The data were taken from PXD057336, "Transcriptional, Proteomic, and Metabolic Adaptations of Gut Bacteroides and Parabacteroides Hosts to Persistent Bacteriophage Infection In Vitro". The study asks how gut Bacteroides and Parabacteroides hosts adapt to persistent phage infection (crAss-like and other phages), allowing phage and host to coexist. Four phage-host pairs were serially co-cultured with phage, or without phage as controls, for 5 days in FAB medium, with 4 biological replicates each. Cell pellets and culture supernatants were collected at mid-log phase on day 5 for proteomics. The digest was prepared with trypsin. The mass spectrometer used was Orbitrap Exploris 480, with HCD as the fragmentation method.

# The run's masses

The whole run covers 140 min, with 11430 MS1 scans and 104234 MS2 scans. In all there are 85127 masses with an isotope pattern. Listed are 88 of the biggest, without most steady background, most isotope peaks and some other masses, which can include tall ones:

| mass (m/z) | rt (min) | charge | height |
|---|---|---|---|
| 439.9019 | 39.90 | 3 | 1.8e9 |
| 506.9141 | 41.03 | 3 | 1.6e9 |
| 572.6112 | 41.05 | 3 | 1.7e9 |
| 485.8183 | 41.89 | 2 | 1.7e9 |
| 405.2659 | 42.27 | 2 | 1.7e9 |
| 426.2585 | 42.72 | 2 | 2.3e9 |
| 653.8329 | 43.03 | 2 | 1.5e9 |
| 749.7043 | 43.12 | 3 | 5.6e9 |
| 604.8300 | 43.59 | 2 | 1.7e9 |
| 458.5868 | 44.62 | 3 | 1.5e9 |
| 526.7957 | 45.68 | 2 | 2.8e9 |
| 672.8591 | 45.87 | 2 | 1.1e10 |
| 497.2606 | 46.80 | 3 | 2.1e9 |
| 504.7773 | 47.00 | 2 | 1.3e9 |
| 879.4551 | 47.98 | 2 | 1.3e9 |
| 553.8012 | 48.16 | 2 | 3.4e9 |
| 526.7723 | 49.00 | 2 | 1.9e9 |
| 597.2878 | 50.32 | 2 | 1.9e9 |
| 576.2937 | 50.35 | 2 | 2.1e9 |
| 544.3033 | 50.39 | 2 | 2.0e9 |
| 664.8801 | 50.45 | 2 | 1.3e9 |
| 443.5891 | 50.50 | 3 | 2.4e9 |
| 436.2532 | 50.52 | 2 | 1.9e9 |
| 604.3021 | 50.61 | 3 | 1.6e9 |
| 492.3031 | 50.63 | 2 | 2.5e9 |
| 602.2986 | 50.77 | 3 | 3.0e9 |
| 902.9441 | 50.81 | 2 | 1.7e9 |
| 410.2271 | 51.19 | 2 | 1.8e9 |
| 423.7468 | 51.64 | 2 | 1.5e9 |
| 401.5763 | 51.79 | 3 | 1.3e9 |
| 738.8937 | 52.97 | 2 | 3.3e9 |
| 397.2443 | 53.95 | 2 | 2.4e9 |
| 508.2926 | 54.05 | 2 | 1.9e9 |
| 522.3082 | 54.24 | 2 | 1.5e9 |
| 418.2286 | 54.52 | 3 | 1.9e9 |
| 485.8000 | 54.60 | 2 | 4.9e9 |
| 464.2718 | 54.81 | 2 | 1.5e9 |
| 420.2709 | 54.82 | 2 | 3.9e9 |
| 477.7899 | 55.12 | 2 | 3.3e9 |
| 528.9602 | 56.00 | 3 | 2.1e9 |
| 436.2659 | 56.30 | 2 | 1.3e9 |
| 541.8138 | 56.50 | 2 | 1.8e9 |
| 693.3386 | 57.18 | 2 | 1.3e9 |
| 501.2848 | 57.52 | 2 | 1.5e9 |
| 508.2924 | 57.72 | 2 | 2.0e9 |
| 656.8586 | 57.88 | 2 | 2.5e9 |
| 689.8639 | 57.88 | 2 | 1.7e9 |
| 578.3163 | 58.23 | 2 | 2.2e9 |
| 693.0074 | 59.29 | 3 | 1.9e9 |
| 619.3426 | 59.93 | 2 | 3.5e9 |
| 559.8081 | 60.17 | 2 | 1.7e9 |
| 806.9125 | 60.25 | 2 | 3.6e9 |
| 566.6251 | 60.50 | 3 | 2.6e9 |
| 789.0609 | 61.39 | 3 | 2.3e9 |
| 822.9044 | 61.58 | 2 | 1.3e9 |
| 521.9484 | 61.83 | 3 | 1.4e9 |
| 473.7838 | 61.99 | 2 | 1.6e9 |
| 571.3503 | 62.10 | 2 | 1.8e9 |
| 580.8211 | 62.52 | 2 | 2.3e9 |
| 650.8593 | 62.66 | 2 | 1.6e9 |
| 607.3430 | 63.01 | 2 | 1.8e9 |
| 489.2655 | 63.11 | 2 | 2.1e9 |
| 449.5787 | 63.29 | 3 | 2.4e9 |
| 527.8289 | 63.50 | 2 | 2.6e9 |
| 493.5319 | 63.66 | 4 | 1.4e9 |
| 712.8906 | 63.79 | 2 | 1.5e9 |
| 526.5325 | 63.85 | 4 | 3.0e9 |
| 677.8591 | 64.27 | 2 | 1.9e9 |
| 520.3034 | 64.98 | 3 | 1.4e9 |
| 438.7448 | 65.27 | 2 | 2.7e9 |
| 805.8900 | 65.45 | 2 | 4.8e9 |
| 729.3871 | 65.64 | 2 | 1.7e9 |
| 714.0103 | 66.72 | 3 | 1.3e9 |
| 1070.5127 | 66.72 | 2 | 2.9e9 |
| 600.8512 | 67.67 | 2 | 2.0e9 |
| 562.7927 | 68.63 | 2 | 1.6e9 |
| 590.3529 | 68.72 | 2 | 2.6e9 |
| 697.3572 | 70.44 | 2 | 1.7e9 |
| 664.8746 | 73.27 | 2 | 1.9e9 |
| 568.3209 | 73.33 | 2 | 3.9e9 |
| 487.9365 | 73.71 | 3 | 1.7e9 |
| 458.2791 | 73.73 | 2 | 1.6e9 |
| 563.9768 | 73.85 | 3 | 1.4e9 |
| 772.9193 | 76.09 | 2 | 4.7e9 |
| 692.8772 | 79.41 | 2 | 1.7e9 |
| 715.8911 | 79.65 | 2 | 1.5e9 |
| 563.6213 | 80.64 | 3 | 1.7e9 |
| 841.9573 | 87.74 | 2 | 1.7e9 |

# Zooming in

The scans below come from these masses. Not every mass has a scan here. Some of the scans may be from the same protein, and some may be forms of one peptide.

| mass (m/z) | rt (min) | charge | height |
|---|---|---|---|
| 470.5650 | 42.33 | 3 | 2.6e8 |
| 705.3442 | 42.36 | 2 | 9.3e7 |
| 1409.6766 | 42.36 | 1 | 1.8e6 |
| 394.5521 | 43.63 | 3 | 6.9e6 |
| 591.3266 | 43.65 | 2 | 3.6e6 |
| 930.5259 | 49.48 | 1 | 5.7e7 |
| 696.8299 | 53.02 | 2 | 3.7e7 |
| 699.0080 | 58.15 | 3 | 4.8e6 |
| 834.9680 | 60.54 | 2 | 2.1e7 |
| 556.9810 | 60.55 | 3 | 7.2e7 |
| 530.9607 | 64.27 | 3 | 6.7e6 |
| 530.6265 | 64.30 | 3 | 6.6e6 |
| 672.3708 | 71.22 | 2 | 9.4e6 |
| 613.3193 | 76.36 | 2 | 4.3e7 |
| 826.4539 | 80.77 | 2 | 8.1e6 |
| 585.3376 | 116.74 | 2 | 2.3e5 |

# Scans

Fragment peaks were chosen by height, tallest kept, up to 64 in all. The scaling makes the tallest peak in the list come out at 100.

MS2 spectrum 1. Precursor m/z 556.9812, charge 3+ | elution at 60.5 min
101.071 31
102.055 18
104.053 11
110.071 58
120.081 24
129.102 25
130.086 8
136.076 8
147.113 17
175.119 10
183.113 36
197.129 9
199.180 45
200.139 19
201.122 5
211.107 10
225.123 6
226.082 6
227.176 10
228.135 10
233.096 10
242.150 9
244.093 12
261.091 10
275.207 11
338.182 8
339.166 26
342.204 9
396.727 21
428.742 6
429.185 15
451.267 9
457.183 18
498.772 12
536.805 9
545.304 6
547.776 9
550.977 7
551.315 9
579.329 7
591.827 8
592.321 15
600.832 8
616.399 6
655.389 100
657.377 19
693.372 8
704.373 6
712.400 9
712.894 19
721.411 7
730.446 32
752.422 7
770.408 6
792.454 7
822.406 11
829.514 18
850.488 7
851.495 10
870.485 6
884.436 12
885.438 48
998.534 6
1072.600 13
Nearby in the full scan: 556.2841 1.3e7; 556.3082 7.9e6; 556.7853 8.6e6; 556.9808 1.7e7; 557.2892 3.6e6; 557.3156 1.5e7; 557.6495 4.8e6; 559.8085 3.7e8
Peak labels: 147.113 -> y1 +K, 275.207 -> y2 +K, 616.399 -> y5 +ELV, 730.446 -> y6 +N, 829.514 -> y7 +V, 1072.600 -> y9 +NE, 536.805 -> y9 2+, 600.832 -> y10 2+ +Q, 657.377 -> y11 2+ +L, 721.411 -> y12 2+ +Q, 228.135 -> b2 +QV, 129.102 -> y1-H2O, 130.086 -> y1-NH3, 591.827 -> y10-H2O 2+, 592.321 -> y10-NH3 2+, 712.400 -> y12-H2O 2+, 712.894 -> y12-NH3 2+, 211.107 -> b2-NH3, 338.182 -> b3-H2O, 339.166 -> b3-NH3, 451.267 -> b4-H2O, 579.329 -> b5-H2O, 693.372 -> b6-H2O, 822.406 -> b7-H2O, 101.071 -> a1, 200.139 -> a2, 550.977 -> prec-H2O 3+, 342.204 -> ELV internal, 102.055 -> imm. E, 551.315 -> prec-H2O 3+ 13C
Match: QVQLQNEVNELVKK [99%]
Source protein: DUF4369 domain-containing protein (EAJ06_00860, A0A415AEL4, Bacteroides intestinalis)

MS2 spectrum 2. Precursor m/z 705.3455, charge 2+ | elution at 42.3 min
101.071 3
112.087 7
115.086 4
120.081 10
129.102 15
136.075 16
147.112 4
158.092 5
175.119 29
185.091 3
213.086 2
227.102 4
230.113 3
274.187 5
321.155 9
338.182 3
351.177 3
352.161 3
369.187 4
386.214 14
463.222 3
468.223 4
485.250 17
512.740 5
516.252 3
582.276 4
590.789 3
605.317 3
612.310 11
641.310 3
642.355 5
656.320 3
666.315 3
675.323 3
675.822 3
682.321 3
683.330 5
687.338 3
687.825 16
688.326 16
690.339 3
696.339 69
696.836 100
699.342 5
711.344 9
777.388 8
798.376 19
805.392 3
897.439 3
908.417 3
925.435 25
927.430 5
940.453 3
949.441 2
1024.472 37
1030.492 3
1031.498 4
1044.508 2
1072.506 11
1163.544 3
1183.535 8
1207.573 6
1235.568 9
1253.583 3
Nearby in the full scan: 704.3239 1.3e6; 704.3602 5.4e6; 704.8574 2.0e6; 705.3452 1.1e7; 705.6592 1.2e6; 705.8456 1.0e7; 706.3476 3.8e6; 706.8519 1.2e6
Peak labels: 175.119 -> y1 +R, 338.182 -> y2 +Y, 485.250 -> y3 +F, 711.344 -> y5 +PE, 798.376 -> y6 +S, 1024.472 -> y8 +PE, 512.740 -> y8 2+, 590.789 -> y9 2+ +R, 641.310 -> y10 2+ +T, 230.113 -> b2 +QT, 386.214 -> b3 +R, 612.310 -> b5 +PE, 699.342 -> b6 +S, 925.435 -> b8 +PE, 463.222 -> b8 2+, 1072.506 -> b9 +F, 1235.568 -> b10 +Y, 158.092 -> y1-NH3, 321.155 -> y2-NH3, 468.223 -> y3-NH3, 1163.544 -> y9-NH3, 582.276 -> y9-NH3 2+, 213.086 -> b2-NH3, 369.187 -> b3-NH3, 682.321 -> b6-NH3, 908.417 -> b8-NH3, 101.071 -> a1, 897.439 -> a8, 1044.508 -> a9, 1207.573 -> a10, 696.339 -> prec-H2O 2+, 696.836 -> prec-NH3 2+, 185.091 -> SP internal, 227.102 -> PE internal, 112.087 -> imm. R-NH3, 120.081 -> imm. F, 136.075 -> imm. Y
Match: QTRPESPEFYR [99%]
Source protein: DUF4369 domain-containing protein (EAJ06_00860, A0A415AEL4, Bacteroides intestinalis)

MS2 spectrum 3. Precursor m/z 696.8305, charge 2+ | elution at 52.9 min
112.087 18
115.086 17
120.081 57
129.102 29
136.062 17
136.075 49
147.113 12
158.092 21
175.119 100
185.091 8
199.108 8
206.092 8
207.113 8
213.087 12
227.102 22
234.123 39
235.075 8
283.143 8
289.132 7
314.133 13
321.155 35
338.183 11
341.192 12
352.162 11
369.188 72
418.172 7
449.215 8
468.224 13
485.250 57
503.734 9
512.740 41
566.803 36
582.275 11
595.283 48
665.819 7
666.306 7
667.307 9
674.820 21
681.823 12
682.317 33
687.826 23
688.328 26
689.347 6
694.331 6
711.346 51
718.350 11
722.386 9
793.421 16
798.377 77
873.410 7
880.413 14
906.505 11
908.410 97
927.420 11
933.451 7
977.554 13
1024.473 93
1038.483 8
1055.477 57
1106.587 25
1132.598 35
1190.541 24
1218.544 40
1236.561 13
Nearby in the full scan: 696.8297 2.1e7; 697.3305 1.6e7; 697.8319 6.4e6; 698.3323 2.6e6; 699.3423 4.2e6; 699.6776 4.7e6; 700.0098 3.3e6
Against scan 2, this peptide measures about 17.03 Da lighter. Shared peaks include that scan's y1, y2, y3, y5, y6, y8 and y8 2+. Shifted by that mass: that scan's b2 to 213.087, b3 to 369.188, b5 to 595.283, b6 to 682.317, b8 to 908.410.
Peak labels: 175.119 -> y1 +R, 338.183 -> y2 +Y, 485.250 -> y3 +F, 711.346 -> y5 +PE, 798.377 -> y6 +S, 927.420 -> y7 +E, 1024.473 -> y8 +P, 512.740 -> y8 2+, 213.087 -> b2 +(pyro)-QT, 369.188 -> b3 +R, 595.283 -> b5 +PE, 682.317 -> b6 +S, 908.410 -> b8 +PE, 1055.477 -> b9 +F, 1218.544 -> b10 +Y, 158.092 -> y1-NH3, 321.155 -> y2-NH3, 468.224 -> y3-NH3, 503.734 -> y8-H2O 2+, 582.275 -> y9-NH3 2+, 352.162 -> b3-NH3, 449.215 -> b4-NH3, 185.091 -> a2, 341.192 -> a3, 880.413 -> a8, 1190.541 -> a10, 687.826 -> prec-H2O 2+, 199.108 -> PE-CO internal, 227.102 -> PE internal, 314.133 -> PES internal, 112.087 -> imm. R-NH3, 120.081 -> imm. F, 136.075 -> imm. Y, 688.328 -> prec-H2O 2+ 13C
Match: (pyro)-QTRPESPEFYR [99%]
Source protein: DUF4369 domain-containing protein (EAJ06_00860, A0A415AEL4, Bacteroides intestinalis)

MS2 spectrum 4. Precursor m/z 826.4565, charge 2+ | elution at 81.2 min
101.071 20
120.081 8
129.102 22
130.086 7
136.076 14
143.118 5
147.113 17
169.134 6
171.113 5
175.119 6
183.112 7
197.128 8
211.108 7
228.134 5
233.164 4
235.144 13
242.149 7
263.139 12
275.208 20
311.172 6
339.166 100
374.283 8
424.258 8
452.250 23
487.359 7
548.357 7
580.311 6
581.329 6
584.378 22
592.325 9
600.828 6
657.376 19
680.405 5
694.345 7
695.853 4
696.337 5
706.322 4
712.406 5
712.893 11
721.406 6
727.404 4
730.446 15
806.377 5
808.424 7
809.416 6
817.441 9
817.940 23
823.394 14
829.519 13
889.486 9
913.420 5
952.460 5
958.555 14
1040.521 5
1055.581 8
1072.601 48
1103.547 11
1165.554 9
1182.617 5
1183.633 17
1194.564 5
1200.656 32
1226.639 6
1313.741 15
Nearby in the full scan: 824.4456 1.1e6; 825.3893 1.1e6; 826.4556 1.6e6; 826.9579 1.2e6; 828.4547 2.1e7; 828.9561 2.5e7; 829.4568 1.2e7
Against scan 1, the neutral mass is about 17.02 Da lighter. Shared peaks include scan 1's y1, y2, y6, y7, y9, y10 2+, y11 2+ and y12 2+. Shifted by that mass: that scan's b2 to 211.108.
Peak labels: 147.113 -> y1 +K, 275.208 -> y2 +K, 487.359 -> y4 +LV, 730.446 -> y6 +NE, 829.519 -> y7 +V, 958.555 -> y8 +E, 1072.601 -> y9 +N, 1200.656 -> y10 +Q, 600.828 -> y10 2+, 1313.741 -> y11 +L, 657.376 -> y11 2+, 721.406 -> y12 2+ +Q, 211.108 -> b2 +(pyro)-QV, 339.166 -> b3 +Q, 452.250 -> b4 +L, 580.311 -> b5 +Q, 694.345 -> b6 +N, 823.394 -> b7 +E, 1165.554 -> b10 +VNE, 129.102 -> y1-H2O, 130.086 -> y1-NH3, 1055.581 -> y9-NH3, 1183.633 -> y10-NH3, 592.325 -> y10-NH3 2+, 712.406 -> y12-H2O 2+, 712.893 -> y12-NH3 2+, 806.377 -> b7-NH3, 183.112 -> a2, 311.172 -> a3, 424.258 -> a4, 817.441 -> prec-H2O 2+, 817.940 -> prec-NH3 2+, 228.134 -> VQ internal, 242.149 -> QL internal, 101.071 -> imm. Q
Match: (pyro)-QVQLQNEVNELVKK [99%]
Source protein: DUF4369 domain-containing protein (EAJ06_00860, A0A415AEL4, Bacteroides intestinalis)

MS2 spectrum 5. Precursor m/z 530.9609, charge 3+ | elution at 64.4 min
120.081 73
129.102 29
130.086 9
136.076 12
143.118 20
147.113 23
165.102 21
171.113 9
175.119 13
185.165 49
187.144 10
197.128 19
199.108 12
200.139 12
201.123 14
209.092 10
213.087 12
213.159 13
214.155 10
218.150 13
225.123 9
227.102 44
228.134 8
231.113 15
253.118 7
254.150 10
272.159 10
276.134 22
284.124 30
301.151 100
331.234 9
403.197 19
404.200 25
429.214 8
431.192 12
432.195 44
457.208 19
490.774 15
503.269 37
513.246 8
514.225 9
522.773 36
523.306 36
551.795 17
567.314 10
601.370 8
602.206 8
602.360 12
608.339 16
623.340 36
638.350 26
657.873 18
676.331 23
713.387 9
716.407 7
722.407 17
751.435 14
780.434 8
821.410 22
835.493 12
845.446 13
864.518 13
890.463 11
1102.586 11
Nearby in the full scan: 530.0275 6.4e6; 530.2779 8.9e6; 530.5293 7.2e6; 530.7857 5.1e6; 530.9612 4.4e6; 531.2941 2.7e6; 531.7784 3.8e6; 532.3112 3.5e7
Peak labels: 175.119 -> y1 +R, 602.360 -> y5, 716.407 -> y6 +N, 845.446 -> y7 +E, 1102.586 -> y10 +SAV, 551.795 -> y10 2+, 608.339 -> y11 2+ +L, 657.873 -> y12 2+ +V, 276.134 -> b2 +FQ, 713.387 -> y13-NH3 2+, 254.150 -> LSA-H2O internal, 272.159 -> LSA internal, 120.081 -> imm. F
Match: FQVLSAVENKELGR picked at isotope +1 [95%]
Source protein: Acetyl xylan esterase (DWX27_14630, A0A412P732, Bacteroides intestinalis)

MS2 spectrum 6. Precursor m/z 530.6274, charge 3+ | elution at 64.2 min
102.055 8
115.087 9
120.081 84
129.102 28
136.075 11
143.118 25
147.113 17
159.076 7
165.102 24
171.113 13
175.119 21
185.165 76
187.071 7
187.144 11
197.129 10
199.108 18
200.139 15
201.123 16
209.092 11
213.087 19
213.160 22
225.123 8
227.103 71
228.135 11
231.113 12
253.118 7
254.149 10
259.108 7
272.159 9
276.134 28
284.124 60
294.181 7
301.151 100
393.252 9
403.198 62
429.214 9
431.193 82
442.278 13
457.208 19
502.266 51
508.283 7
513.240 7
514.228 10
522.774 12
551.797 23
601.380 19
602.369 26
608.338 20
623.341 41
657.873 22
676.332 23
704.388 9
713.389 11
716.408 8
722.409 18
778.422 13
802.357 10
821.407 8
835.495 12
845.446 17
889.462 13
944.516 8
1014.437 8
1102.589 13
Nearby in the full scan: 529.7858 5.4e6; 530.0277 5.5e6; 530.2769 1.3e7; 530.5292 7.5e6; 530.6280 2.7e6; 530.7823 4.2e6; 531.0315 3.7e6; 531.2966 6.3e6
Peak labels: 175.119 -> y1 +R, 716.408 -> y6, 845.446 -> y7 +E, 944.516 -> y8 +V, 508.283 -> y9 2+ +A, 1102.589 -> y10 +S, 551.797 -> y10 2+, 608.338 -> y11 2+ +L, 657.873 -> y12 2+ +V, 276.134 -> b2 +FQ, 713.389 -> y13-NH3 2+, 259.108 -> b2-NH3, 254.149 -> LSA-H2O internal, 272.159 -> LSA internal, 102.055 -> imm. E, 120.081 -> imm. F
Match: FQVLSAVENKELGR [99%]
Source protein: Acetyl xylan esterase (DWX27_14630, A0A412P732, Bacteroides intestinalis)

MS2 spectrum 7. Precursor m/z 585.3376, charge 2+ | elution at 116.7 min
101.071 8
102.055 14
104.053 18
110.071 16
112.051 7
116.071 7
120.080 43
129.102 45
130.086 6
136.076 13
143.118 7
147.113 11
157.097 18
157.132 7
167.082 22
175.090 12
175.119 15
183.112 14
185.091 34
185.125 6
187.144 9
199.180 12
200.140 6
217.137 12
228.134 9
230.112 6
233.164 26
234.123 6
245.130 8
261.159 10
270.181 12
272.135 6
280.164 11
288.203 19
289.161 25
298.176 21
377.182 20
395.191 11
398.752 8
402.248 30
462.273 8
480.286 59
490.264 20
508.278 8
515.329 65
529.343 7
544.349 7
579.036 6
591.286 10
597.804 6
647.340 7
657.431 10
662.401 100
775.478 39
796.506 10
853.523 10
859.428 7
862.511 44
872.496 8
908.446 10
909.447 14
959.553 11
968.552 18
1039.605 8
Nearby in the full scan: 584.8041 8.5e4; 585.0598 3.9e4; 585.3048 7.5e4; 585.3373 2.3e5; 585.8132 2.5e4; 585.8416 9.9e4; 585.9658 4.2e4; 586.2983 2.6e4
Peak labels: 175.119 -> y1 +R, 289.161 -> y2 +N, 402.248 -> y3 +I, 515.329 -> y4 +L, 662.401 -> y5 +F, 775.478 -> y6 +I, 862.511 -> y7 +S, 959.553 -> y8 +P, 480.286 -> y8 2+, 395.191 -> b4, 508.278 -> b5 +I, 272.135 -> y2-NH3, 377.182 -> b4-H2O, 490.264 -> b5-H2O, 183.112 -> a2, 280.164 -> a3, 157.097 -> PS-CO internal, 167.082 -> PS-H2O internal, 185.091 -> PS internal, 200.140 -> IN-CO internal, 228.134 -> IN internal, 233.164 -> IF-CO internal, 261.159 -> IF internal, 298.176 -> PSI internal, 101.071 -> imm. Q, 120.080 -> imm. F
Match: (pyro)-QVPSIFLINR [99%]
Source protein: a variant or close relative of DUF4369 domain-containing protein (EAJ06_00860, A0A415AEL4, Bacteroides intestinalis)

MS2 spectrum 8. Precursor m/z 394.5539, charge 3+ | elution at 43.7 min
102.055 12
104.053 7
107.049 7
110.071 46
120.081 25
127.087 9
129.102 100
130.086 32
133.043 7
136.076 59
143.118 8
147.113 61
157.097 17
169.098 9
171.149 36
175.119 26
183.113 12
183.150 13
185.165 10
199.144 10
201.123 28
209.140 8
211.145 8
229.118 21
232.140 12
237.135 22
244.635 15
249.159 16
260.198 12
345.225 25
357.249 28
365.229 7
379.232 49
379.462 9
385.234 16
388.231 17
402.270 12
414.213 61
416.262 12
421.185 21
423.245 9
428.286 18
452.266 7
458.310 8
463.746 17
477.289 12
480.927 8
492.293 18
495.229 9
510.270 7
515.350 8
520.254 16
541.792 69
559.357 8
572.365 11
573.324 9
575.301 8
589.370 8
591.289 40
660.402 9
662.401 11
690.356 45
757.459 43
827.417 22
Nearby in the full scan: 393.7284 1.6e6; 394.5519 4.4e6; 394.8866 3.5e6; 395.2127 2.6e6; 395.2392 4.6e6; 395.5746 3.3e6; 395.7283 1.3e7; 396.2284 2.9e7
Peak labels: 147.113 -> y1 +K, 421.185 -> y4 +GGC(cam), 520.254 -> y5 +V, 591.289 -> y6 +A, 690.356 -> y7 +V, 827.417 -> y8 +H, 414.213 -> y8 2+, 463.746 -> y9 2+ +V, 541.792 -> y11 2+ +GV, 157.097 -> b2 +VG, 492.293 -> b5 +VVH, 662.401 -> b7 +VA, 130.086 -> y1-NH3, 129.102 -> a2, 171.149 -> VV-CO internal, 199.144 -> VV internal, 209.140 -> VH-CO internal, 237.135 -> VH internal, 110.071 -> imm. H, 133.043 -> imm. C(cam)
Match: VGVVHVAVGGC(cam)K [99%]
Source protein: Acetyl xylan esterase (DWX27_14630, A0A412P732, Bacteroides intestinalis)

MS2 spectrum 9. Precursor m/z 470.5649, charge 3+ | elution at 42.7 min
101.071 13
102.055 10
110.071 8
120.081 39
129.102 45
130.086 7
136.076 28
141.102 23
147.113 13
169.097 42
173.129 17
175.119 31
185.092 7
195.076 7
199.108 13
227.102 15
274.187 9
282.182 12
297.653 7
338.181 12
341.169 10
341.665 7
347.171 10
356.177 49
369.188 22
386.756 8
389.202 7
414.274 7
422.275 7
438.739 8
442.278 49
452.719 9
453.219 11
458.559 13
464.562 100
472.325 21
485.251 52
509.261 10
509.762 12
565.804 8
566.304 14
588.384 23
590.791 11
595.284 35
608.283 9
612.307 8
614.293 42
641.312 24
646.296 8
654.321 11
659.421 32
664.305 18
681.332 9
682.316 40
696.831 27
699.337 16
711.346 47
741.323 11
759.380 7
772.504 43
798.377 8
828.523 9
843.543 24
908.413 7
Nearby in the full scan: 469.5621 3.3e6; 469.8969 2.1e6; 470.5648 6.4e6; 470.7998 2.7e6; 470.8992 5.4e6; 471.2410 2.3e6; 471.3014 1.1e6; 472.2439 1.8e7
Same neutral mass as scan 2, at another charge and at about the same time. Shared peaks include that scan's b6, y1, y2, y3, y5, y6, y9 2+ and y10 2+.
Peak labels: 175.119 -> y1 +R, 338.181 -> y2 +Y, 485.251 -> y3 +F, 614.293 -> y4 +E, 711.346 -> y5 +P, 356.177 -> y5 2+, 798.377 -> y6 +S, 590.791 -> y9 2+ +RPE, 641.312 -> y10 2+ +T, 612.307 -> b5, 699.337 -> b6 +S, 347.171 -> y5-H2O 2+, 369.188 -> b3-NH3, 595.284 -> b5-NH3, 297.653 -> b5-H2O 2+, 681.332 -> b6-H2O, 682.316 -> b6-NH3, 341.169 -> b6-H2O 2+, 341.665 -> b6-NH3 2+, 908.413 -> b8-NH3, 101.071 -> a1, 464.562 -> prec-H2O 3+, 185.092 -> SP internal, 199.108 -> PE-CO internal, 227.102 -> PE internal, 102.055 -> imm. E, 120.081 -> imm. F, 136.076 -> imm. Y
Match: QTRPESPEFYR [99%]
Source protein: DUF4369 domain-containing protein (EAJ06_00860, A0A415AEL4, Bacteroides intestinalis)

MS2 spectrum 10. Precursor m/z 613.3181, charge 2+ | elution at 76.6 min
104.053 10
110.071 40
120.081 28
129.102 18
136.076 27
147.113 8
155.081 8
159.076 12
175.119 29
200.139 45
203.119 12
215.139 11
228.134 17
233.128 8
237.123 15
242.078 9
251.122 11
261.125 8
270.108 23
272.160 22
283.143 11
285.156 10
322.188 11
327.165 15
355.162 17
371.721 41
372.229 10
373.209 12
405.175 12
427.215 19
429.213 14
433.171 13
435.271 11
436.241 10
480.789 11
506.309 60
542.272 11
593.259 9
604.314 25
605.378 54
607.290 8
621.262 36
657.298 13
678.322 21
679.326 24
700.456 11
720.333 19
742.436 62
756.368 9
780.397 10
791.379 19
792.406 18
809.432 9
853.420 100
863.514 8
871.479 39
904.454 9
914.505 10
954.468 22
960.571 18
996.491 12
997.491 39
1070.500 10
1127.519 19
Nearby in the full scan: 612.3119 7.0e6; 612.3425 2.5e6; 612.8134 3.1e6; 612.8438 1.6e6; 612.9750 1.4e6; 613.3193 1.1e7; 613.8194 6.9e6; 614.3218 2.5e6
Peak labels: 175.119 -> y1 +R, 542.272 -> y4 +YFG, 657.298 -> y5 +D, 756.368 -> y6 +V, 853.420 -> y7 +P, 427.215 -> y7 2+, 954.468 -> y8 +T, 159.076 -> b2 +TG, 272.160 -> b3 +L, 373.209 -> b4 +T, 604.314 -> prec-H2O 2+, 120.081 -> imm. F, 136.076 -> imm. Y
Match: TGLTPVDYFGR [90%]
Source protein: Acetyl xylan esterase (DWX27_14630, A0A412P732, Bacteroides intestinalis)

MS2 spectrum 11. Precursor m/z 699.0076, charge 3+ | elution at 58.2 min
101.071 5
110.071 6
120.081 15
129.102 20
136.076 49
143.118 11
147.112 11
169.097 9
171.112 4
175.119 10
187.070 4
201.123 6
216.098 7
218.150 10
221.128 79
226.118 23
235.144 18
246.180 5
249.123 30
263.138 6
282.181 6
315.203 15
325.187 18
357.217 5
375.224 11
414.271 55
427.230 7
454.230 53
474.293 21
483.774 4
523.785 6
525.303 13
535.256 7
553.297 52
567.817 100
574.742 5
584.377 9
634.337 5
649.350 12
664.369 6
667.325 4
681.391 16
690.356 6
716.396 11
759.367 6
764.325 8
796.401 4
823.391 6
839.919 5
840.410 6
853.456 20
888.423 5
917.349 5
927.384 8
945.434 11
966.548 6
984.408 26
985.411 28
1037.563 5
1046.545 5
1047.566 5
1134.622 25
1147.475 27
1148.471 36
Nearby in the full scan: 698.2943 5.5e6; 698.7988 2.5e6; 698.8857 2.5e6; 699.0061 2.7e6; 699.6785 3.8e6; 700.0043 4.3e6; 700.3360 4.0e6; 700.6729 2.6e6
Peak labels: 147.112 -> y1 +K, 218.150 -> y2 +A, 315.203 -> y3 +P, 759.367 -> y6 +EEW, 945.434 -> y8 +GE, 171.112 -> b2 +GI, 129.102 -> y1-H2O, 201.123 -> y2-NH3, 143.118 -> a2, 101.071 -> imm. Q, 110.071 -> imm. H
Match: GILLHQGESNTGEEEWPAK [90%]
Source protein: Acetyl xylan esterase (DWX27_14630, A0A412P732, Bacteroides intestinalis)
Apparently also in the isolation window: TFYGYNDMADAK, 2+, precursor 698.30. Ions: 249.123 -> b2, 535.256 -> y5, 764.325 -> y7, 927.384 -> y8, 984.408 -> y9, 1147.475 -> y10

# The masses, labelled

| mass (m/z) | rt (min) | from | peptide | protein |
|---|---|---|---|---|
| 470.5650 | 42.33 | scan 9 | QTRPESPEFYR | DUF4369 domain-containing protein (A0A415AEL4) |
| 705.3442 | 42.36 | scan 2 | QTRPESPEFYR | DUF4369 domain-containing protein (A0A415AEL4) |
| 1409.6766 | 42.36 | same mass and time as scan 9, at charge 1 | QTRPESPEFYR | DUF4369 domain-containing protein (A0A415AEL4) |
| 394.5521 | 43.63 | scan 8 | VGVVHVAVGGC(cam)K | Acetyl xylan esterase (A0A412P732) |
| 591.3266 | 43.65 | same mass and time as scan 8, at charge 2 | VGVVHVAVGGC(cam)K | Acetyl xylan esterase (A0A412P732) |
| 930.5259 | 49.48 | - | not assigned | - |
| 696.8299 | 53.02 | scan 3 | (pyro)-QTRPESPEFYR | DUF4369 domain-containing protein (A0A415AEL4) |
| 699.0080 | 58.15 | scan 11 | GILLHQGESNTGEEEWPAK | Acetyl xylan esterase (A0A412P732) |
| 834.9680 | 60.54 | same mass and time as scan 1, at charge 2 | QVQLQNEVNELVKK | DUF4369 domain-containing protein (A0A415AEL4) |
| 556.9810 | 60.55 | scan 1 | QVQLQNEVNELVKK | DUF4369 domain-containing protein (A0A415AEL4) |
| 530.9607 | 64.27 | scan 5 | FQVLSAVENKELGR picked at isotope +1 | Acetyl xylan esterase (A0A412P732) |
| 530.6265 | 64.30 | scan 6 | FQVLSAVENKELGR | Acetyl xylan esterase (A0A412P732) |
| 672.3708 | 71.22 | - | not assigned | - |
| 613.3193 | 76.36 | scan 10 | TGLTPVDYFGR | Acetyl xylan esterase (A0A412P732) |
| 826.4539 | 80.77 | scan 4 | (pyro)-QVQLQNEVNELVKK | DUF4369 domain-containing protein (A0A415AEL4) |
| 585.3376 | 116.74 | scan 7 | (pyro)-QVPSIFLINR | a variant or close relative of DUF4369 domain-containing protein (A0A415AEL4) |

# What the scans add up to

- Scans 1, 2, 3, 4, 7 and 9: 3 peptides of DUF4369 domain-containing protein (EAJ06_00860, A0A415AEL4, Bacteroides intestinalis) or of its close relatives.
- Scans 5, 6, 8, 10 and 11: 4 peptides of Acetyl xylan esterase (DWX27_14630, A0A412P732, Bacteroides intestinalis). These scans cover residues 49-62, 79-89, 101-112 and 162-180 of its 638 residues.